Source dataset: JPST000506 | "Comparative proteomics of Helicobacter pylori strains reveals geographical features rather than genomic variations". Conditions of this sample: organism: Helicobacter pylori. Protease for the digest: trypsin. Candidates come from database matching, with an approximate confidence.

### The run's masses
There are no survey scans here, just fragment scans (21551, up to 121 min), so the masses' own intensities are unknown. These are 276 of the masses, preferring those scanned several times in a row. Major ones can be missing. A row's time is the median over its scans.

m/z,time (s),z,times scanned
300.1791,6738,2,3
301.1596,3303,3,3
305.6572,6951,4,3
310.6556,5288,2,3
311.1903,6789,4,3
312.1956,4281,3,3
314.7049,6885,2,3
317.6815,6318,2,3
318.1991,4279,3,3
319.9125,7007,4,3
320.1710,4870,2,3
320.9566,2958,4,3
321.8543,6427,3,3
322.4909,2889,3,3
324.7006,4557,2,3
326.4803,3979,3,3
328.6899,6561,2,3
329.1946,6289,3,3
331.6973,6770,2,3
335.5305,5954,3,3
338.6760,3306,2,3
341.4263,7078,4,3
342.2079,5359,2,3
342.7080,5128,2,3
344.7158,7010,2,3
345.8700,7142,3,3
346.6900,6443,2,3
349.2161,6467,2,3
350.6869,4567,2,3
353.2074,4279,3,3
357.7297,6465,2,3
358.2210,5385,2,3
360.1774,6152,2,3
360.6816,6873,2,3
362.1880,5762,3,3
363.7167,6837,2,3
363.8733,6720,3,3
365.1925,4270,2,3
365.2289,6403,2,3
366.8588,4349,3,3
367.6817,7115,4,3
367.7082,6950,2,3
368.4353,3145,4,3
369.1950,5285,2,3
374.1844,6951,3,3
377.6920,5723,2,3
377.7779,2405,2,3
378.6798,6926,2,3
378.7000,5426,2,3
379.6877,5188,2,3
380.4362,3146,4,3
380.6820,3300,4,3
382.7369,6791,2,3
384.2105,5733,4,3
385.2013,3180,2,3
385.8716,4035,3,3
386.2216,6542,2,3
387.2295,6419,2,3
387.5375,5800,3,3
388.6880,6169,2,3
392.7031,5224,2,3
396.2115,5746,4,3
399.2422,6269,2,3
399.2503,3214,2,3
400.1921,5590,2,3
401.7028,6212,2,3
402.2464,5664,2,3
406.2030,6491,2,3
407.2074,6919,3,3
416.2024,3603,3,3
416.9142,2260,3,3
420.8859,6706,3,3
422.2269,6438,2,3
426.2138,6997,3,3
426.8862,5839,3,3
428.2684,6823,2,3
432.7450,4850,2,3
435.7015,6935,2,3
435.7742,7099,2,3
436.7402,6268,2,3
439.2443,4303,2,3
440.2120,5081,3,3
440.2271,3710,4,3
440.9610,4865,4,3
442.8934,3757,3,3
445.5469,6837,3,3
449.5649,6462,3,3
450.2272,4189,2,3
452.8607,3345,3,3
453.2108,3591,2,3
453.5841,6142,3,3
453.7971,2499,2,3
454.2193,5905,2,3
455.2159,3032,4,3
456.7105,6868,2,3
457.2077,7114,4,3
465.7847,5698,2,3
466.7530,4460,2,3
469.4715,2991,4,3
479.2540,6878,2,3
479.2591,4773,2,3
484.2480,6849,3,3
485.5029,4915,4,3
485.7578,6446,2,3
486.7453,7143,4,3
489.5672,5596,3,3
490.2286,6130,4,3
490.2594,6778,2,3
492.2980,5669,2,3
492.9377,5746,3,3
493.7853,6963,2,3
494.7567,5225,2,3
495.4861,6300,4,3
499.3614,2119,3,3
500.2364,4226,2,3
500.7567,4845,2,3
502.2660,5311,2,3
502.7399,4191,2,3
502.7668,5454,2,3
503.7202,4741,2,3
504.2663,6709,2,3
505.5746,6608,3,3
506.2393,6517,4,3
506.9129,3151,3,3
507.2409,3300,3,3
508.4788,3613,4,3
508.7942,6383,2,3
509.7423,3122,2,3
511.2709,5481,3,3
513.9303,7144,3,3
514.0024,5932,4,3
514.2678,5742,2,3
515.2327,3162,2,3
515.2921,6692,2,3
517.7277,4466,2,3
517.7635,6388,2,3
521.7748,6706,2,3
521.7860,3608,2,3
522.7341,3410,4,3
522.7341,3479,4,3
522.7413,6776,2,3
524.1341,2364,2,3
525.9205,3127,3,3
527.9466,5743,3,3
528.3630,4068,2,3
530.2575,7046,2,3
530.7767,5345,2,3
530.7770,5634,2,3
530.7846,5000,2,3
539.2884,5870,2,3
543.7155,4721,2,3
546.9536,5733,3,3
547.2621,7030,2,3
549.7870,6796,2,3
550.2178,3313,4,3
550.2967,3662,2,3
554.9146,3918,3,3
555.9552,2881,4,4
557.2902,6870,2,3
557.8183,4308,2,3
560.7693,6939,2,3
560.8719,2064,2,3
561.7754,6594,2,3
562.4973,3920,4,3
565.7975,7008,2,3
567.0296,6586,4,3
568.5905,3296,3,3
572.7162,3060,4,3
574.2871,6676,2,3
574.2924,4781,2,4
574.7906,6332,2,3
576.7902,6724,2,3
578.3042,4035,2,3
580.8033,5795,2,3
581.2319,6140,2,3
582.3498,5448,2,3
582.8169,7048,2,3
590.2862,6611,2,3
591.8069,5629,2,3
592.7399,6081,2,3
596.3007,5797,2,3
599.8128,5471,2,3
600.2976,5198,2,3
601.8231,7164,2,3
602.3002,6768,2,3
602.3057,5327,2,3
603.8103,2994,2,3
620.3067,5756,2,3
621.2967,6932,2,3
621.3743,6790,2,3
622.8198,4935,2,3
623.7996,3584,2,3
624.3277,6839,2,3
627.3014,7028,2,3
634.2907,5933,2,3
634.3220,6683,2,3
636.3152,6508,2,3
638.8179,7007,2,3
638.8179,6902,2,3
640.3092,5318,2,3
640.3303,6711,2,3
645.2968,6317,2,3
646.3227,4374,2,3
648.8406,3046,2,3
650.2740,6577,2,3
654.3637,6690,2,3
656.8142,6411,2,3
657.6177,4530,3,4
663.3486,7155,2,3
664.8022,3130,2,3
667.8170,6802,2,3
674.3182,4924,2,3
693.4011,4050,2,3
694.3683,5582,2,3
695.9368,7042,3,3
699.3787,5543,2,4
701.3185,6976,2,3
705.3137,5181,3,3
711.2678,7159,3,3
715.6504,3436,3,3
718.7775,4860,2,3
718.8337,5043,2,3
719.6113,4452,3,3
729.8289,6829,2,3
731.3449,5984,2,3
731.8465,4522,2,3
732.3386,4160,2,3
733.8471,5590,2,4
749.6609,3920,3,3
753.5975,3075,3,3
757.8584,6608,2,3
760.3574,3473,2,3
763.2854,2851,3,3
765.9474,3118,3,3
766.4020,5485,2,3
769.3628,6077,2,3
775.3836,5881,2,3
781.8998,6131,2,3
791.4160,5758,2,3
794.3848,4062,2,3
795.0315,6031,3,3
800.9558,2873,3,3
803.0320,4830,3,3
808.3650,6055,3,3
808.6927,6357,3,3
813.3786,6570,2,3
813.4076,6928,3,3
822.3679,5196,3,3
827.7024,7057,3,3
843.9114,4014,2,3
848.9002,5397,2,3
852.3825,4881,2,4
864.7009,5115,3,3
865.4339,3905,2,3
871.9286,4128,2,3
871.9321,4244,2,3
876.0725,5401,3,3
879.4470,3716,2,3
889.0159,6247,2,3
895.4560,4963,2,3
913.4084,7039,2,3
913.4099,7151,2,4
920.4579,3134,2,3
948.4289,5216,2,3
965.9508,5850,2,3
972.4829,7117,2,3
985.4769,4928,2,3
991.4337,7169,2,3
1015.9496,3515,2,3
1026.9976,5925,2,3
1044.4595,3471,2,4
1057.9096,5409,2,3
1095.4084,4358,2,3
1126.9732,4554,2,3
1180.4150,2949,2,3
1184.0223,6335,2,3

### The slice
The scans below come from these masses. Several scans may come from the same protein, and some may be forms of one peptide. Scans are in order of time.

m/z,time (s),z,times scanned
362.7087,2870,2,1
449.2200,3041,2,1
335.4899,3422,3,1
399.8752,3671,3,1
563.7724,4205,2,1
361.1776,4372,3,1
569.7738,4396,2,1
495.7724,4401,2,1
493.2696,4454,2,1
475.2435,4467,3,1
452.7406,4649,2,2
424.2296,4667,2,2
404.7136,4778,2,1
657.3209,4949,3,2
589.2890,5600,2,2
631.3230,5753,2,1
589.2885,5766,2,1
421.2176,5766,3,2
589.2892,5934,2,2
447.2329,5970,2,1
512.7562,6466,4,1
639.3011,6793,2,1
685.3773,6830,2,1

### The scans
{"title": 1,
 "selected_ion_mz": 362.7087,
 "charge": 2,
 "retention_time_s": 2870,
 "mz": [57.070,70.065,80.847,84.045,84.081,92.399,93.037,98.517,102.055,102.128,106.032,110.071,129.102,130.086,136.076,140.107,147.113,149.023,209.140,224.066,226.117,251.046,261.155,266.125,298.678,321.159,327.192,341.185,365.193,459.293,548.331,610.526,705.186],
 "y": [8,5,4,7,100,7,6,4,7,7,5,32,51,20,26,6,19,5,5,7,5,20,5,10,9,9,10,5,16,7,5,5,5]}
Identified fragments: y1+ 147.113, y2+ 261.155, y4+ 459.293, y5++ 298.678, y6++ 327.192, b3+ 266.125, b4+ 365.193, y1-H2O+ 129.102, y1-NH3+ 130.086, immonium K-NH3 84.081, immonium H 110.071
Proposed sequence: AGHVVNK
Confidence: fairly confident
From: Bifunctional DNA-directed RNA polymerase subunit beta-beta' (rpoBC, O25806)

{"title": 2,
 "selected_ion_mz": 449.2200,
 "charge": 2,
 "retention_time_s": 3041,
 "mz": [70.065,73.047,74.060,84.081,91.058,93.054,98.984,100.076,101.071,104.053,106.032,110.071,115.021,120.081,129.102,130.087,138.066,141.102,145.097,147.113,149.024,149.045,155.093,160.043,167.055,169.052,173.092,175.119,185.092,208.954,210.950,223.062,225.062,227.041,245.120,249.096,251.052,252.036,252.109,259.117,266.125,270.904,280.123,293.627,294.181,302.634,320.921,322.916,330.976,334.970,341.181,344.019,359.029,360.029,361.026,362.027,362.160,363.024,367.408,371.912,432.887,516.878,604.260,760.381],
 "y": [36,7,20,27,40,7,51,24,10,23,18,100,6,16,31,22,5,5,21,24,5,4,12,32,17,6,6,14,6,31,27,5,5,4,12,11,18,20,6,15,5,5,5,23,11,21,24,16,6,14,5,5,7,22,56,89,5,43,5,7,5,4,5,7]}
Identified fragments: y1+ 147.113, y2+ 294.181, y6+ 760.381, b2+ 266.125, b4++ 259.117, b5+ 604.260, b5++ 302.634, y1-H2O+ 129.102, y1-NH3+ 130.087, b2-NH3+ 249.096, b3-H2O+ 362.160, b5-H2O++ 293.627, immonium K-NH3 84.081, immonium Q 101.071, immonium H 110.071, immonium F 120.081
Proposed sequence: HQNHSFK
Confidence: fairly confident
From: Ribosomal protein uS12 methylthiotransferase RimO (rimO, A0A4Y4WVT5)

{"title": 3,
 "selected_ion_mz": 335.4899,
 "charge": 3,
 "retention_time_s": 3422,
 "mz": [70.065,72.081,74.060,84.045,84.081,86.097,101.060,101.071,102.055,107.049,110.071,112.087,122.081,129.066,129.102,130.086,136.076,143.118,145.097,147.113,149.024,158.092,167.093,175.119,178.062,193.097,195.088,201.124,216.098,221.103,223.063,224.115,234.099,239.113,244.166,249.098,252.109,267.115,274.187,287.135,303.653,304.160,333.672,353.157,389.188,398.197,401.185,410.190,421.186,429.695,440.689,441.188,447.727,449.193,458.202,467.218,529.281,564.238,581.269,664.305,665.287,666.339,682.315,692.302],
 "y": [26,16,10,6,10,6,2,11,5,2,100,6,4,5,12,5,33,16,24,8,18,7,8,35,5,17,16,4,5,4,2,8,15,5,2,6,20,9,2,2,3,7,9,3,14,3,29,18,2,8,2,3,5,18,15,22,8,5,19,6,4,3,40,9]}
Identified fragments: y1+ 175.119, y2+ 304.160, y4+ 581.269, y5+ 682.315, y6++ 410.190, b2+ 129.066, y2-NH3+ 287.135, y4-NH3+ 564.238, y5-H2O+ 664.305, y5-NH3+ 665.287, y6-H2O++ 401.185, y7-H2O++ 429.695, y8-H2O++ 458.202, a2+ 101.071, a3+ 158.092, internal GH-CO 167.093, internal GH 195.088, internal TN 216.098, internal HT-H2O 221.103, internal HT 239.113, internal GGH 252.109, internal HTN 353.157, immonium T 74.060, immonium E-H2O 84.045, immonium E 102.055, immonium H 110.071, immonium R-NH3 112.087, immonium Y 136.076
Proposed sequence: AGGHTNYER
Confidence: confident
From: Cell division protein FtsA (ftsA, Q9ZKM3)

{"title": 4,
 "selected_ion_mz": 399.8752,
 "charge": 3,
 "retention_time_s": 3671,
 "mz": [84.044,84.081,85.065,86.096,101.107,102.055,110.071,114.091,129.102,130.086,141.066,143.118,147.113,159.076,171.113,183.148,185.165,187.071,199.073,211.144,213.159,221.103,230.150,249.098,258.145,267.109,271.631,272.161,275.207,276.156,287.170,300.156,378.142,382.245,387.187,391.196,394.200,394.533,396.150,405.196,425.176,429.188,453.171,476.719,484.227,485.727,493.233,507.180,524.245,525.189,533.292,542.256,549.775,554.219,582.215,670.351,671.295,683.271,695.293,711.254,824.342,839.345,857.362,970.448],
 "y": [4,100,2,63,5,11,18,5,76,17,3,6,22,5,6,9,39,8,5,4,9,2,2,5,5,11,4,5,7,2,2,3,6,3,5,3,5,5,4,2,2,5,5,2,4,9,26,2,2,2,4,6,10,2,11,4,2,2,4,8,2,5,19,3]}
Identified fragments: y1+ 147.113, y2+ 276.156, y3+ 405.196, y4+ 542.256, y4++ 271.631, y5+ 671.295, y7+ 857.362, y7++ 429.188, y8+ 970.448, y8++ 485.727, y1-H2O+ 129.102, y1-NH3+ 130.086, y2-H2O+ 258.145, y3-H2O+ 387.187, y4-H2O+ 524.245, y7-H2O+ 839.345, y8-H2O++ 476.719, b2-NH3+ 211.144, a1+ 101.107, p-NH3+++ 394.200, internal LGE 300.156, internal EEH-H2O 378.142, internal EEH 396.150, internal GEEH 453.171, internal EEHE 525.189, immonium E-H2O 84.044, immonium K-NH3 84.081, immonium L/I 86.096, immonium E 102.055, immonium H 110.071, p-NH3+++ isotope 394.533
Proposed sequence: KVLGEEHEEK
Confidence: confident
From: Bifunctional DNA-directed RNA polymerase subunit beta-beta' (rpoBC, O25806)

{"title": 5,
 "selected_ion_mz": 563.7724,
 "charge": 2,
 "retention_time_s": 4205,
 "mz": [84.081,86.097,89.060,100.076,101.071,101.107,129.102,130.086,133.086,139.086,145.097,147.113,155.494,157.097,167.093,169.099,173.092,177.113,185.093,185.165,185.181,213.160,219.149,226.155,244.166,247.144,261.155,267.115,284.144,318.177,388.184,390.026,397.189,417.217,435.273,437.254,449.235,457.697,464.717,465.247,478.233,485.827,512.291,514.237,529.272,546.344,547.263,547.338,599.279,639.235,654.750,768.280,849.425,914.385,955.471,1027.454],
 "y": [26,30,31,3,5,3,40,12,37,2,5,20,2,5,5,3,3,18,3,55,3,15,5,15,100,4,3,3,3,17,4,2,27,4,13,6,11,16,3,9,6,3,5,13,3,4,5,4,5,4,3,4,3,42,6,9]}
Identified fragments: y1+ 147.113, y4+ 599.279, y7+ 914.385, y7++ 457.697, y8++ 514.237, b2+ 213.160, y1-H2O+ 129.102, y1-NH3+ 130.086, a2+ 185.165, immonium K-NH3 84.081, immonium L/I 86.097, immonium K 101.107
Proposed sequence: VLGEEH[Carbamidomethyl]EEK
Confidence: doubtful
Also possible: VLGEEHEE[Carbamidomethyl]K [doubtful]; VLGEEHE[Carbamidomethyl]EK [doubtful]
From: Bifunctional DNA-directed RNA polymerase subunit beta-beta' (rpoBC, O25806), if the peptide is right

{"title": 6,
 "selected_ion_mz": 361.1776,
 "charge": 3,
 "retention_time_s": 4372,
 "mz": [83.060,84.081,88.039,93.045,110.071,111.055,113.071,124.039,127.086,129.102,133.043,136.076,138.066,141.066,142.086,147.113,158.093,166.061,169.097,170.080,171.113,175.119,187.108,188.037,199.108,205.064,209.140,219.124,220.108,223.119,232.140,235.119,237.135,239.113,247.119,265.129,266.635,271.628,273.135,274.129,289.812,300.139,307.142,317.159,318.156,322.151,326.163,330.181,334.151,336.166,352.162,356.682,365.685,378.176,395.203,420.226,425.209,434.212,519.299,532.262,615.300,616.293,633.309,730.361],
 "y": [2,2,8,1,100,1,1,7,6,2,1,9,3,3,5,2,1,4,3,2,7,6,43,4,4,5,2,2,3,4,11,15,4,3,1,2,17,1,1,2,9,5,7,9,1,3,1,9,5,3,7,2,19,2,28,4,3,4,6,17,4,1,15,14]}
Identified fragments: y1+ 175.119, y2+ 232.140, y3+ 395.203, y4+ 532.262, y4++ 266.635, y5+ 633.309, y5++ 317.159, y6+ 730.361, y6++ 365.685, y7++ 434.212, y7+++ 289.812, b3+ 352.162, y1-NH3+ 158.093, y3-NH3+ 378.176, y5-H2O+ 615.300, y6-H2O++ 356.682, y7-H2O++ 425.209, b3-H2O+ 334.151, a1+ 88.039, a2+ 187.108, internal PT-CO 171.113, internal PT 199.108, internal VH-CO 209.140, internal HP 235.119, internal VH 237.135, internal TH 239.113, internal HPT-H2O 318.156, internal HPT 336.166, immonium H 110.071, immonium Y 136.076
Proposed sequence: DVHPTHYGR
Confidence: confident
From: Bifunctional DNA-directed RNA polymerase subunit beta-beta' (rpoBC, O25806)

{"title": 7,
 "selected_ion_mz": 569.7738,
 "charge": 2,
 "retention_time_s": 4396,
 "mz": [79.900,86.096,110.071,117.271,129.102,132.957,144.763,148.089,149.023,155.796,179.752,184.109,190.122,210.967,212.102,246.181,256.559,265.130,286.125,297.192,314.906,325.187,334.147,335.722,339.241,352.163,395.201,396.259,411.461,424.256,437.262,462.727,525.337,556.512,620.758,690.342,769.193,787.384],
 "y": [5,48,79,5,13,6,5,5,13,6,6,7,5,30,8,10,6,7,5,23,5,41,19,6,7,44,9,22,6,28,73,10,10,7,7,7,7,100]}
Compared with scan 6, this peptide measures about 57.02 Da heavier. The peaks in common include that scan's b3+ and y3+. Shifted by that mass, divided by the ion's charge: that scan's y5+ to 690.342, y6+ to 787.384, y7++ to 462.727.
Identified fragments: y3+ 395.201, y5+ 690.342, y6+ 787.384, y7++ 462.727, b3+ 352.163, b3-H2O+ 334.147, immonium H 110.071
Proposed sequence: DVHPTH[Carbamidomethyl]YGR
Confidence: tentative
From: Bifunctional DNA-directed RNA polymerase subunit beta-beta' (rpoBC, O25806), if the peptide is right

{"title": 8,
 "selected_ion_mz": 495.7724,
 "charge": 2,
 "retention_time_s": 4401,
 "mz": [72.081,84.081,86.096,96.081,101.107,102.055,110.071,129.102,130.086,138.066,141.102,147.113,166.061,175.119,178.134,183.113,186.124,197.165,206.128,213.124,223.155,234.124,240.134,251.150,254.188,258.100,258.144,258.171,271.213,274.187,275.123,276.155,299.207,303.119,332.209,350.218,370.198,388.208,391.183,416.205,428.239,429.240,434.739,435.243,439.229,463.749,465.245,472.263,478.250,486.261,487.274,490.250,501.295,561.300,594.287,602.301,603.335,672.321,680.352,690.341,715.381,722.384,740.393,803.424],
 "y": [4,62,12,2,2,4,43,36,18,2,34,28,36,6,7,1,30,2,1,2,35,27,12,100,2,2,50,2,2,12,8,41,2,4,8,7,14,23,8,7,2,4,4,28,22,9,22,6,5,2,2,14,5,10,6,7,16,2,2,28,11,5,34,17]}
Identified fragments: y1+ 147.113, y2+ 276.155, y3+ 391.183, y4+ 490.250, y5+ 603.335, y6+ 740.393, y7++ 439.229, b2+ 251.150, b3+ 388.208, b4+ 501.295, b6+ 715.381, y1-H2O+ 129.102, y1-NH3+ 130.086, y2-H2O+ 258.144, y6-H2O+ 722.384, b3-H2O+ 370.198, a2+ 223.155, internal HH 275.123, internal HLV 350.218, internal HLVD 465.245, internal HHLV 487.274, immonium V 72.081, immonium K-NH3 84.081, immonium L/I 86.096, immonium K 101.107, immonium E 102.055, immonium H 110.071
Proposed sequence: LHHLVDEK
Confidence: confident
From: Bifunctional DNA-directed RNA polymerase subunit beta-beta' (rpoBC, O25806)

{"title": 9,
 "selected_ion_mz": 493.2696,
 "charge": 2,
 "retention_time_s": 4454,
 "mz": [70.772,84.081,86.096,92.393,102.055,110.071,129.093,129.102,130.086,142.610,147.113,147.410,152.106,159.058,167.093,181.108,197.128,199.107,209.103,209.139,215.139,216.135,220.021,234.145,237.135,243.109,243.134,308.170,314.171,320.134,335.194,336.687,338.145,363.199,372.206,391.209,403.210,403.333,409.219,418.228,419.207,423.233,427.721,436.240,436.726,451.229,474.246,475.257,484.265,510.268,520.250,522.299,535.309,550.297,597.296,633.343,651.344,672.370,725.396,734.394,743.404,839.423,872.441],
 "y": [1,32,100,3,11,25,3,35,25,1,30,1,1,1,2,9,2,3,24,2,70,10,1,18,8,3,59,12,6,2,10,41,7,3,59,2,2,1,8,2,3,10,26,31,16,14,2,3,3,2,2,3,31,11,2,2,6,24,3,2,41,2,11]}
Identified fragments: y1+ 147.113, y2+ 234.145, y3+ 335.194, y4+ 436.240, y5+ 535.309, y6+ 672.370, y6++ 336.687, y7+ 743.404, y7++ 372.206, y8+ 872.441, y8++ 436.726, b2+ 243.134, b3+ 314.171, b4+ 451.229, b5+ 550.297, b6+ 651.344, b8+ 839.423, y1-H2O+ 129.102, y1-NH3+ 130.086, y2-H2O+ 216.135, y4-H2O+ 418.228, y7-H2O+ 725.396, y7-H2O++ 363.199, y8-H2O++ 427.721, a2+ 215.139, a4+ 423.233, a5+ 522.299, p-H2O++ 484.265, internal AH-CO 181.108, internal AH 209.103, internal HV-CO 209.139, internal HV 237.135, internal AHV 308.170, internal EAH-H2O 320.134, internal EAH 338.145, internal AHVT 409.219, immonium K-NH3 84.081, immonium L/I 86.096, immonium E 102.055, immonium H 110.071
Proposed sequence: LEAHVTTSK
Confidence: confident
From: HopQ (hopQ, Q3KRW4)

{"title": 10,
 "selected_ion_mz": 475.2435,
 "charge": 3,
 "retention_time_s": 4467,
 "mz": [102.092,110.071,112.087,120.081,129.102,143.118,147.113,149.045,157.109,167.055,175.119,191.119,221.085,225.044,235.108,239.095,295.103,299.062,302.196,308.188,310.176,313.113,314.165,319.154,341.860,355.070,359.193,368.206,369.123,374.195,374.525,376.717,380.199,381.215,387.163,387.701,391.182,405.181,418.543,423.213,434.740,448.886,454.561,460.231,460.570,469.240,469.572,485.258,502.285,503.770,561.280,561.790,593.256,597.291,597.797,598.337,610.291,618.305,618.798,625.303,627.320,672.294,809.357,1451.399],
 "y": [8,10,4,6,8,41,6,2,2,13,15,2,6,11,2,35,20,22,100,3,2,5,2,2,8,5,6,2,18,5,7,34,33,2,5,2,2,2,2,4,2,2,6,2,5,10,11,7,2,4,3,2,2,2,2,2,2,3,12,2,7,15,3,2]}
Identified fragments: y1+ 175.119, y4+ 502.285, y5++ 308.188, y6++ 376.717, y8+++ 341.860, y9+++ 380.199, y10+++ 418.543, b5+ 672.294, b6+ 809.357, b6++ 405.181, b10++ 625.303, y1-H2O+ 157.109, y4-NH3+ 485.258, y5-NH3+ 598.337, y6-NH3++ 368.206, y8-NH3++ 503.770, y9-NH3++ 561.280, y10-H2O++ 618.305, y10-NH3++ 618.798, a1+ 143.118, p-H2O+++ 469.240, p-NH3+++ 469.572, internal DDR 387.163, immonium H 110.071, immonium R-NH3 112.087
Proposed sequence: [Carbamidomethyl]-IDDRDHLGNRR
Confidence: leaning
From: Bifunctional DNA-directed RNA polymerase subunit beta-beta' (rpoBC, O25806), if the peptide is right

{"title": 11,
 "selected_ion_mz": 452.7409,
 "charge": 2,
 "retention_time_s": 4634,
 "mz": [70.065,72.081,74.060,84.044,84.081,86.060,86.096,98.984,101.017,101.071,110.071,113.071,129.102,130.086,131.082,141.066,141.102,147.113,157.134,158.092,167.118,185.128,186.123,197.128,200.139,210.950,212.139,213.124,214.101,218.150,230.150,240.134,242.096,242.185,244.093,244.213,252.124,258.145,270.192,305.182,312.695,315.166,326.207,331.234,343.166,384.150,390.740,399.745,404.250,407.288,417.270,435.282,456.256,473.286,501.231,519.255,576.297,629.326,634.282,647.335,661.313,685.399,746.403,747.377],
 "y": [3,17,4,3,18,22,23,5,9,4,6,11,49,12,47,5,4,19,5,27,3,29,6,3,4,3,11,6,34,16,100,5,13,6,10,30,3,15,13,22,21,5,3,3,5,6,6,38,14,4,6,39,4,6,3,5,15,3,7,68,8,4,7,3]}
Identified fragments: y1+ 147.113, y2+ 218.150, y3+ 305.182, y4+ 404.250, y6+ 576.297, y7+ 647.335, y8+ 746.403, b2+ 258.145, b5+ 501.231, y1-H2O+ 129.102, y1-NH3+ 130.086, y2-H2O+ 200.139, y7-H2O+ 629.326, y7-H2O++ 315.166, b2-H2O+ 240.134, a1+ 131.082, a2+ 230.150, internal AGD 244.093, immonium V 72.081, immonium T 74.060, immonium K-NH3 84.081
Proposed sequence: [Carbamidomethyl]-TVAGDVSAK
Confidence: fairly confident
From: OmpA family protein (F7218_06335, A0A7K1P178)

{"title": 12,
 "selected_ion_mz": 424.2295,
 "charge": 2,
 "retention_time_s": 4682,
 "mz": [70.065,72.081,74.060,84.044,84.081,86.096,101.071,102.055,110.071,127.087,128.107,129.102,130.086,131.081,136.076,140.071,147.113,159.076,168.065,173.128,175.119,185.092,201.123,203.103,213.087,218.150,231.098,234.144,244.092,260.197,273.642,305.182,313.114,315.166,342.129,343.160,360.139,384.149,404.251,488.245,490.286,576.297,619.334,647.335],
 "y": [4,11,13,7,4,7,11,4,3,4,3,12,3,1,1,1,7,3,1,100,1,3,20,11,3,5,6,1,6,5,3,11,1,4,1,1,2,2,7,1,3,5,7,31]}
Compared with scan 11, the neutral mass is about 57.02 Da lighter. Shared peaks include that scan's y1+, y2+, y3+, y4+, y6+ and y7+. Moved by the same mass: that scan's b2+ to 201.123.
Identified fragments: y1+ 147.113, y2+ 218.150, y3+ 305.182, y4+ 404.251, y6+ 576.297, y7+ 647.335, b2+ 201.123, y1-H2O+ 129.102, y1-NH3+ 130.086, y7-H2O++ 315.166, a1+ 74.060, a2+ 173.128, internal SA-CO 131.081, internal SA 159.076, internal AGD 244.092, internal VAGD 343.160, immonium V 72.081, immonium K-NH3 84.081
Proposed sequence: TVAGDVSAK
Confidence: confident
From: OmpA family protein (F7218_06335, A0A7K1P178)

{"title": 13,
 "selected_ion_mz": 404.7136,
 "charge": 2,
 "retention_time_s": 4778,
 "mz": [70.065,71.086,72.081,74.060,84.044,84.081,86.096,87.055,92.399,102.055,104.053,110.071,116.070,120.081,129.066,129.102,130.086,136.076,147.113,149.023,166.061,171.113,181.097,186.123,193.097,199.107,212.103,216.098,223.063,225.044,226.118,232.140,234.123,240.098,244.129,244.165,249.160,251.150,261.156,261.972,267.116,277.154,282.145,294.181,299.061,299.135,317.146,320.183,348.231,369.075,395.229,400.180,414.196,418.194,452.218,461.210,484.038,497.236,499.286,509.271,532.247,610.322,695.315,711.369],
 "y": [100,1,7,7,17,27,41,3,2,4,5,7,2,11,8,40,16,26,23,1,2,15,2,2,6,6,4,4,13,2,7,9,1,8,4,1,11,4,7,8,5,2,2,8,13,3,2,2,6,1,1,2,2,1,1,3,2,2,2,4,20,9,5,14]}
Identified fragments: y1+ 147.113, y2+ 294.181, y3+ 395.229, y4+ 509.271, y5+ 610.322, y6+ 711.369, b2+ 199.107, b4+ 414.196, y1-H2O+ 129.102, y1-NH3+ 130.086, y2-NH3+ 277.154, b2-H2O+ 181.097, b3-H2O+ 282.145, b5-H2O+ 497.236, a2+ 171.113, internal TTN-H2O 299.135, internal TTN 317.146, internal TTNT 418.194, immonium P 70.065, immonium T 74.060, immonium K-NH3 84.081, immonium N 87.055, immonium F 120.081
Proposed sequence: PTTNTFK
Confidence: confident
From: Bifunctional DNA-directed RNA polymerase subunit beta-beta' (rpoBC, O25806)

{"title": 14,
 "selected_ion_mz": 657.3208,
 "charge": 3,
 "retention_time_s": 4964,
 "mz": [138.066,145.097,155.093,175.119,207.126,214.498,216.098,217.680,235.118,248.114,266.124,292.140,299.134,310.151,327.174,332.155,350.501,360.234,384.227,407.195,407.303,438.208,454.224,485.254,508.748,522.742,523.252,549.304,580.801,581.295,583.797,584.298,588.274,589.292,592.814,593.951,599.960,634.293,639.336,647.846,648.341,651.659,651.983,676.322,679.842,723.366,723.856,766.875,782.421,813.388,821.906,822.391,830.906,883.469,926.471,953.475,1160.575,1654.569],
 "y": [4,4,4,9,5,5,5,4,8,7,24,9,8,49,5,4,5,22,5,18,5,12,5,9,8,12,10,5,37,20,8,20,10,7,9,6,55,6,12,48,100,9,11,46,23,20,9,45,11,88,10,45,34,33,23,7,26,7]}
Identified fragments: y1+ 175.119, y5+ 589.292, y6+ 676.322, y7+ 813.388, y7++ 407.195, y8+ 926.471, y10+ 1160.575, y10++ 580.801, y12++ 679.842, y13++ 723.366, y14++ 766.875, y15++ 830.906, y16+++ 599.960, b3+ 310.151, b4+ 438.208, b9++ 454.224, b10++ 522.742, y15-H2O++ 821.906, y15-NH3++ 822.391, b3-H2O+ 292.140, a2+ 145.097, internal PH-CO 207.126, internal QS 216.098, internal PH 235.118, internal HQ 266.124
Proposed sequence: TAHQSSPTPHIHSSPTER
Confidence: confident
From: a variant or close relative of Cell division protein FtsA (ftsA, Q9ZKM3)

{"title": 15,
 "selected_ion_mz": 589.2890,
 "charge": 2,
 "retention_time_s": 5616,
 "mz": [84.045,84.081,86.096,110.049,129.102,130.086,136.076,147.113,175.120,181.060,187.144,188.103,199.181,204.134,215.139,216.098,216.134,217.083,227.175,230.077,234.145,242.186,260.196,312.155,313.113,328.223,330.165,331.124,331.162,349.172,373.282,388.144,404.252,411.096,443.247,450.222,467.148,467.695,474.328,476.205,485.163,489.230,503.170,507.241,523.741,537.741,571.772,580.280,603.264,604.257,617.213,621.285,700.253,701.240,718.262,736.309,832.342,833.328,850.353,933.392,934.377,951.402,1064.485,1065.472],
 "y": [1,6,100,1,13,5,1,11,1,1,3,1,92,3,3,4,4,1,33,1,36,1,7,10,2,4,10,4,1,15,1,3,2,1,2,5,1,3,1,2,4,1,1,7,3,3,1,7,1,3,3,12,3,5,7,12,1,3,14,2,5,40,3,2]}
Identified fragments: y1+ 147.113, y2+ 234.145, y3+ 349.172, y4+ 450.222, y5+ 507.241, y6+ 621.285, y7+ 736.309, y8+ 850.353, y9+ 951.402, y9++ 476.205, y10+ 1064.485, b2+ 227.175, b3+ 328.223, y1-H2O+ 129.102, y1-NH3+ 130.086, y2-H2O+ 216.134, y3-H2O+ 331.162, y5-H2O+ 489.230, y6-NH3+ 604.257, y8-H2O+ 832.342, y8-NH3+ 833.328, y9-H2O+ 933.392, y9-NH3+ 934.377, y9-NH3++ 467.695, y10-H2O++ 523.741, a2+ 199.181, p-H2O++ 580.280, internal LT-CO 187.144, internal TN-CO 188.103, internal LT 215.139, internal TN 216.098, internal TN[Deamidated] 217.083, internal ND 230.077, internal TND-H2O 313.113, internal TND 331.124, internal DNGT 388.144, immonium K-NH3 84.081, immonium L/I 86.096
Proposed sequence: LLTNDNGTN[Deamidated]SK
Confidence: confident
From: a variant or close relative of HopQ (hopQ, Q3KRW4)

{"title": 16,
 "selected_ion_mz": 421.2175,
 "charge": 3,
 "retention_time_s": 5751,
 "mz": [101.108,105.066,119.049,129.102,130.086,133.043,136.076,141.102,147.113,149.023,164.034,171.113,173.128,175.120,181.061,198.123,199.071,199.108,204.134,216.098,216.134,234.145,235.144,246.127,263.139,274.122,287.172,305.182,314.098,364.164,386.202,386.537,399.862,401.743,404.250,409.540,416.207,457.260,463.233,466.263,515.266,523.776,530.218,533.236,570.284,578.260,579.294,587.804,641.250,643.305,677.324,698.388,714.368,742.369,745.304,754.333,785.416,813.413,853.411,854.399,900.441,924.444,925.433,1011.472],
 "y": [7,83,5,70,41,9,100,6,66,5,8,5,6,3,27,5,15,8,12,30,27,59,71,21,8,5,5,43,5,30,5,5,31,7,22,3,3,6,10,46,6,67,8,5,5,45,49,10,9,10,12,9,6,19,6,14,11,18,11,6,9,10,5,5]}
Identified fragments: y1+ 147.113, y2+ 234.145, y3+ 305.182, y4+ 404.250, y7++ 401.743, y8++ 466.263, y9++ 523.776, y10++ 587.804, b2+ 216.098, b6+ 745.304, y1-H2O+ 129.102, y1-NH3+ 130.086, y2-H2O+ 216.134, y3-H2O+ 287.172, y8-H2O++ 457.260, y9-NH3++ 515.266, y10-NH3++ 579.294, b2-NH3+ 199.071, b3-NH3+ 314.098, b9-NH3+ 1011.472, internal VA 171.113, internal DERE 530.218, immonium K 101.108
Proposed sequence: SQDEREIVASK
Confidence: confident
From: Bifunctional DNA-directed RNA polymerase subunit beta-beta' (rpoBC, O25806)

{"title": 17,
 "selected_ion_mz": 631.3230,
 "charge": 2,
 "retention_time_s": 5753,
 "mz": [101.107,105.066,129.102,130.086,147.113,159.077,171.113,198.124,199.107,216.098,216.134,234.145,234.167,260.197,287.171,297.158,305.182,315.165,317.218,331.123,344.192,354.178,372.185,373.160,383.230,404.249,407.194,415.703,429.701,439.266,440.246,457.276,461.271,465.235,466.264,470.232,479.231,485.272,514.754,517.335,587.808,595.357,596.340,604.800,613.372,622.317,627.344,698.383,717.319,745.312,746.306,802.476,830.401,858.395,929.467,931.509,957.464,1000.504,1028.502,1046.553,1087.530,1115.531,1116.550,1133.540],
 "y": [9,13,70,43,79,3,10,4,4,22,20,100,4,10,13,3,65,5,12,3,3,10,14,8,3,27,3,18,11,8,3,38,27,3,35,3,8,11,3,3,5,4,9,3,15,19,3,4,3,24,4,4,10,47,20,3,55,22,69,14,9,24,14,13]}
Same neutral mass as scan 16, at another charge and at about the same time. Shared peaks include that scan's b2+, b6+, y1+, y2+, y3+, y4+, y8++ and y10++.
Identified fragments: y1+ 147.113, y2+ 234.145, y3+ 305.182, y4+ 404.249, y5+ 517.335, y7+ 802.476, y8++ 466.264, y9+ 1046.553, y10++ 587.808, b2+ 216.098, b3+ 331.123, b6+ 745.312, b6++ 373.160, b7+ 858.395, b7++ 429.701, b8+ 957.464, b8++ 479.231, b9+ 1028.502, b9++ 514.754, b10+ 1115.531, y1-H2O+ 129.102, y1-NH3+ 130.086, y2-H2O+ 216.134, y3-H2O+ 287.171, b8-H2O++ 470.232, a6+ 717.319, a7+ 830.401, a8+ 929.467, a9+ 1000.504, a10+ 1087.530, p-H2O++ 622.317, internal AS 159.077, internal VA 171.113, immonium K 101.107
Proposed sequence: SQDEREIVASK
Confidence: confident
From: Bifunctional DNA-directed RNA polymerase subunit beta-beta' (rpoBC, O25806)

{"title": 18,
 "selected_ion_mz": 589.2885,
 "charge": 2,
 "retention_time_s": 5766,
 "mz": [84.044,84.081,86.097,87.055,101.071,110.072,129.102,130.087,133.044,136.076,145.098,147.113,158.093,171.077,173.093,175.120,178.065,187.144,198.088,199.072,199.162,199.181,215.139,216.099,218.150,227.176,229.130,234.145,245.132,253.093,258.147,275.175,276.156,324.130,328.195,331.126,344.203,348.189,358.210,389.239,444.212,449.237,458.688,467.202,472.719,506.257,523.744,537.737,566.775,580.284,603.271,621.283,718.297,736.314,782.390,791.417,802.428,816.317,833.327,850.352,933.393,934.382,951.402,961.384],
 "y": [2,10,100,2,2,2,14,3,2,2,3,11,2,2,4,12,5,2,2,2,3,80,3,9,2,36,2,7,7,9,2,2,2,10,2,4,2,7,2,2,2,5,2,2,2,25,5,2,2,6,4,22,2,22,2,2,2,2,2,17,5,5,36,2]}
The same precursor as scan 15, but 3 min later. A modification may sit on another residue here, which would move the fragments between the two sites. The peaks in common include that scan's b2+, y1+, y2+, y6+, y7+, y8+ and y9+.
Identified fragments: y1+ 147.113, y2+ 234.145, y3+ 348.189, y4+ 449.237, y5+ 506.257, y6+ 621.283, y7+ 736.314, y8+ 850.352, y9+ 951.402, b2+ 227.176, y1-H2O+ 129.102, y1-NH3+ 130.087, y6-H2O+ 603.271, y7-H2O+ 718.297, y8-NH3+ 833.327, y9-H2O+ 933.393, y9-NH3+ 934.382, y9-H2O++ 467.202, y10-H2O++ 523.744, a2+ 199.181, p-H2O++ 580.284, internal LT-CO 187.144, internal TN-H2O 198.088, internal LT 215.139, internal TN 216.099, internal TND 331.126, internal LTND 444.212, immonium K-NH3 84.081, immonium L/I 86.097, immonium N 87.055
Proposed sequence: LLTNDN[Deamidated]GTNSK
Confidence: confident
From: a variant or close relative of HopQ (hopQ, Q3KRW4)

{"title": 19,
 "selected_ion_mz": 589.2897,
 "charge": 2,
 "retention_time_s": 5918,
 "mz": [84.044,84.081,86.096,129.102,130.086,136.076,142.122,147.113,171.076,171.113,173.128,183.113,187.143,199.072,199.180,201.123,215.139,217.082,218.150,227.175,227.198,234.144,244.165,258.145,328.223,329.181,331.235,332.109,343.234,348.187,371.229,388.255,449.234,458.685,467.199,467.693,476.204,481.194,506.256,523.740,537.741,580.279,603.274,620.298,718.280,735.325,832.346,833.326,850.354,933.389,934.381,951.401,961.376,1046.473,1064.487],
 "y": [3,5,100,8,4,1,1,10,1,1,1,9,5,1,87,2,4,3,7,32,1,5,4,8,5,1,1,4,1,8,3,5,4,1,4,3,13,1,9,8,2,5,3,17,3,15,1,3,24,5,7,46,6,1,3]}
Same precursor as scan 15, but 5 min later. A modification may sit on another residue here, which would move the fragments between the two sites. Recurring here: that scan's b2+, b3+, y1+, y2+, y8+, y9+, y9++ and y10+.
Identified fragments: y1+ 147.113, y2+ 234.144, y3+ 348.187, y4+ 449.234, y5+ 506.256, y6+ 620.298, y7+ 735.325, y8+ 850.354, y9+ 951.401, y9++ 476.204, y10+ 1064.487, b2+ 227.175, b3+ 328.223, y1-H2O+ 129.102, y1-NH3+ 130.086, y6-NH3+ 603.274, y8-H2O+ 832.346, y8-NH3+ 833.326, y9-H2O+ 933.389, y9-NH3+ 934.381, y9-H2O++ 467.199, y9-NH3++ 467.693, y10-H2O+ 1046.473, y10-H2O++ 523.740, a2+ 199.180, p-H2O++ 580.279, internal LT-CO 187.143, internal TN[Deamidated]-H2O 199.072, internal LT 215.139, internal TN[Deamidated] 217.082, internal TN[Deamidated]D 332.109, immonium K-NH3 84.081, immonium L/I 86.096
Proposed sequence: LLTN[Deamidated]DNGTNSK
Confidence: confident
From: a variant or close relative of HopQ (hopQ, Q3KRW4)

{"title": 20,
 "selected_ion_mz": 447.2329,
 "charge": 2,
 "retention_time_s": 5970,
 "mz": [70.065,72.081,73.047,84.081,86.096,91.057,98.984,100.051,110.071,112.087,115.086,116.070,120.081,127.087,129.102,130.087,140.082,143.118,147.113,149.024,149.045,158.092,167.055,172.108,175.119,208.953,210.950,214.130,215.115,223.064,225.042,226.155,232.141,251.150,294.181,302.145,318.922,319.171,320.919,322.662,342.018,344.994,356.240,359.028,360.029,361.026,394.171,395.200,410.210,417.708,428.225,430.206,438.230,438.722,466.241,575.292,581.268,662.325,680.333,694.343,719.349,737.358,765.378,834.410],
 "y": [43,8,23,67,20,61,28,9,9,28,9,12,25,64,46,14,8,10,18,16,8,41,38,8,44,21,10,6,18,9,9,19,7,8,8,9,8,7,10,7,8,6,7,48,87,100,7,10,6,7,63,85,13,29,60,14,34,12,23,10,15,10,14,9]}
Identified fragments: y1+ 175.119, y2+ 232.141, y3+ 319.171, y4+ 466.241, y5+ 581.268, y6+ 680.333, b1+ 214.130, b3+ 428.225, b4+ 575.292, b5+ 662.325, b6+ 719.349, y1-NH3+ 158.092, y2-NH3+ 215.115, y3-NH3+ 302.145, b3-H2O+ 410.210, b5-H2O++ 322.662, p-H2O++ 438.230, p-NH3++ 438.722, immonium V 72.081, immonium R-NH3 112.087, immonium F 120.081
Proposed sequence: [Carbamidomethyl]-RVDFSGR
Confidence: fairly confident
From: Bifunctional DNA-directed RNA polymerase subunit beta-beta' (rpoBC, O25806)

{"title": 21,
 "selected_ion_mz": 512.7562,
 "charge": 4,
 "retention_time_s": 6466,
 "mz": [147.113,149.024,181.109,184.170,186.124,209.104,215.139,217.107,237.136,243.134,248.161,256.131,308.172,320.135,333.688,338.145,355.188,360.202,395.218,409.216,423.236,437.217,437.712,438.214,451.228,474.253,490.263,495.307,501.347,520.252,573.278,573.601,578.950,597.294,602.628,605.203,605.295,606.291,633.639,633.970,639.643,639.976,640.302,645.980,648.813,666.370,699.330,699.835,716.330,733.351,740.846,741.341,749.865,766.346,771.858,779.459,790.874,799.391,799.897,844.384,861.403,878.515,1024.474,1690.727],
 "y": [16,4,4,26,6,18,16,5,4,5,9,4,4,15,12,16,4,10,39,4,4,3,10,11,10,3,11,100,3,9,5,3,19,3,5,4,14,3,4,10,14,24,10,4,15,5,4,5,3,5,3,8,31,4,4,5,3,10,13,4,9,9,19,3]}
Compared with scan 9, this peptide measures about 1062.47 Da heavier. Recurring here: that scan's b2+, b4+ and y1+.
Identified fragments: y1+ 147.113, y2+ 248.161, y4+ 490.263, y5+ 605.295, y6+ 733.351, y7+ 861.403, y8+ 1024.474, y10++ 648.813, y11++ 699.330, y12++ 749.865, y13++ 799.391, y14+++ 578.950, y15+++ 602.628, b2+ 243.134, b4+ 451.228, b13+++ 520.252, y6-NH3+ 716.330, y7-NH3+ 844.384, y10-NH3++ 640.302, y12-H2O++ 740.846, y12-NH3++ 741.341, y13-NH3++ 790.874, a2+ 215.139, a4+ 423.236, internal AHV 308.172, internal EAH-H2O 320.135, internal EAH 338.145, internal AHVT 409.216, internal EAHV 437.217, y11++ isotope 699.835, y13++ isotope 799.897
Proposed sequence: LEAHVTTSK[Carbamidomethyl]YQQDNQTK
Confidence: leaning
From: a variant or close relative of HopQ (hopQ, Q3KRW4), if the peptide is right

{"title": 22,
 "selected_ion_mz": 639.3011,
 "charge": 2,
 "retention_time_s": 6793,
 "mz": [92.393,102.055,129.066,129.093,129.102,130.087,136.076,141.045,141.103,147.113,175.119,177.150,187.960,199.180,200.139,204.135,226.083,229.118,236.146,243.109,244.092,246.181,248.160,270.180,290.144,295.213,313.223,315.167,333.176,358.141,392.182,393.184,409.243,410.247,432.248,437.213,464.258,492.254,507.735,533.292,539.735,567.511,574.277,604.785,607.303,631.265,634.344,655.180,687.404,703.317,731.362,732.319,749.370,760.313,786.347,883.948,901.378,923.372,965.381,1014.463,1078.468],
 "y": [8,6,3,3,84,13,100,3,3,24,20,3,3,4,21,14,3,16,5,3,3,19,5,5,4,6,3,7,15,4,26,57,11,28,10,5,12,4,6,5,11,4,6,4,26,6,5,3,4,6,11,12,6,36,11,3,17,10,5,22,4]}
Identified fragments: y1+ 175.119, y2+ 290.144, y3+ 437.213, y4+ 574.277, y5+ 703.317, y7+ 965.381, y8+ 1078.468, y8++ 539.735, b2+ 200.139, b3+ 313.223, y7-CH4SO+ 901.378, y8-CH4SO+ 1014.463, y8-CH4SO++ 507.735, b3-H2O+ 295.213, b4-H2O+ 410.247, p-CH4SO++ 607.303, immonium E 102.055
Proposed sequence: AKLDM[Oxidation]EHFDR
Confidence: confident
From: Bifunctional DNA-directed RNA polymerase subunit beta-beta' (rpoBC, O25806)

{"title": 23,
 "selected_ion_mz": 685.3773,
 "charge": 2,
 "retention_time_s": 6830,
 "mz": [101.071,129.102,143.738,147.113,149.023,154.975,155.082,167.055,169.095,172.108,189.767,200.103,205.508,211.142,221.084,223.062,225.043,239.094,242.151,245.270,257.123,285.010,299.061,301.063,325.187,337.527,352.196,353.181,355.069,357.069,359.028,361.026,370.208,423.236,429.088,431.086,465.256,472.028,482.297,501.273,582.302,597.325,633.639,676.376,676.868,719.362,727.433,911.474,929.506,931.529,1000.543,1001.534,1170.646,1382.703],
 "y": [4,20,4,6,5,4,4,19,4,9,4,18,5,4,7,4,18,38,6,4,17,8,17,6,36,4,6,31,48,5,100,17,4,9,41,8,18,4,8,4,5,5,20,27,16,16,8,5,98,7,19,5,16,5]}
Identified fragments: y1+ 147.113, y6+ 719.362, y8+ 929.506, y8++ 465.256, y9+ 1000.543, y11+ 1170.646, b2+ 200.103, b3+ 257.123, b4+ 370.208, y1-H2O+ 129.102, b4-H2O+ 352.196, b4-NH3+ 353.181, b5-H2O+ 423.236, a1+ 101.071, a2+ 172.108, p-H2O++ 676.376, p-NH3++ 676.868, internal AGL 242.151, internal PLN 325.187
Proposed sequence: QAGLAPLNSK[Carbamidomethyl]GEK
Confidence: tentative
Also possible: QAGLAPLNSKGE[Carbamidomethyl]K [doubtful]
From: HopQ (hopQ, Q3KRW4), if the peptide is right

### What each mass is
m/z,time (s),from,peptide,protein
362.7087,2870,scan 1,AGHVVNK,rpoBC
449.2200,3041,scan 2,HQNHSFK,rimO
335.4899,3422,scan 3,AGGHTNYER,ftsA
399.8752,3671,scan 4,KVLGEEHEEK,rpoBC
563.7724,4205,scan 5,VLGEEH[Carbamidomethyl]EEK (only a guess),"rpoBC, if the peptide is right"
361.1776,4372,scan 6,DVHPTHYGR,rpoBC
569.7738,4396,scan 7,DVHPTH[Carbamidomethyl]YGR (uncertain),"rpoBC, if the peptide is right"
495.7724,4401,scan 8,LHHLVDEK,rpoBC
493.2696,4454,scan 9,LEAHVTTSK,hopQ
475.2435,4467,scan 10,[Carbamidomethyl]-IDDRDHLGNRR (uncertain),"rpoBC, if the peptide is right"
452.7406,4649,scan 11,[Carbamidomethyl]-TVAGDVSAK,OmpA family protein (A0A7K1P178)
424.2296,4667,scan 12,TVAGDVSAK,OmpA family protein (A0A7K1P178)
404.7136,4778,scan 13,PTTNTFK,rpoBC
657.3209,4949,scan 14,TAHQSSPTPHIHSSPTER,a variant or close relative of ftsA
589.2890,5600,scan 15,LLTNDNGTN[Deamidated]SK,a variant or close relative of hopQ
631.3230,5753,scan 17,SQDEREIVASK,rpoBC
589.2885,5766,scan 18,LLTNDN[Deamidated]GTNSK,a variant or close relative of hopQ
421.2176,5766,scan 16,SQDEREIVASK,rpoBC
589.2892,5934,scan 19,LLTN[Deamidated]DNGTNSK,a variant or close relative of hopQ
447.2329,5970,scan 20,[Carbamidomethyl]-RVDFSGR,rpoBC
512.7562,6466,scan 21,LEAHVTTSK[Carbamidomethyl]YQQDNQTK (uncertain),"a variant or close relative of hopQ, if the peptide is right"
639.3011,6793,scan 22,AKLDM[Oxidation]EHFDR,rpoBC
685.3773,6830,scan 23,QAGLAPLNSK[Carbamidomethyl]GEK (only a guess),"hopQ, if the peptide is right"

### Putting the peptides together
- Scans 1, 4, 6, 8, 13, 16, 17, 20 and 22: 8 peptides of Bifunctional DNA-directed RNA polymerase subunit beta-beta' (rpoBC, O25806). These scans cover residues 563-571, 920-926, 964-973, 1051-1060, 1267-1274, 1735-1741, 2309-2319 and 2532-2538 of its 2890 residues. Scans 5, 7 and 10 may belong here too.
- Scans 3 and 14: 2 peptides of Cell division protein FtsA (ftsA, Q9ZKM3) or of its close relatives.
- Scans 9, 15, 18 and 19: 2 peptides of HopQ (hopQ, Q3KRW4) or of its close relatives. Scans 21 and 23 may belong here too.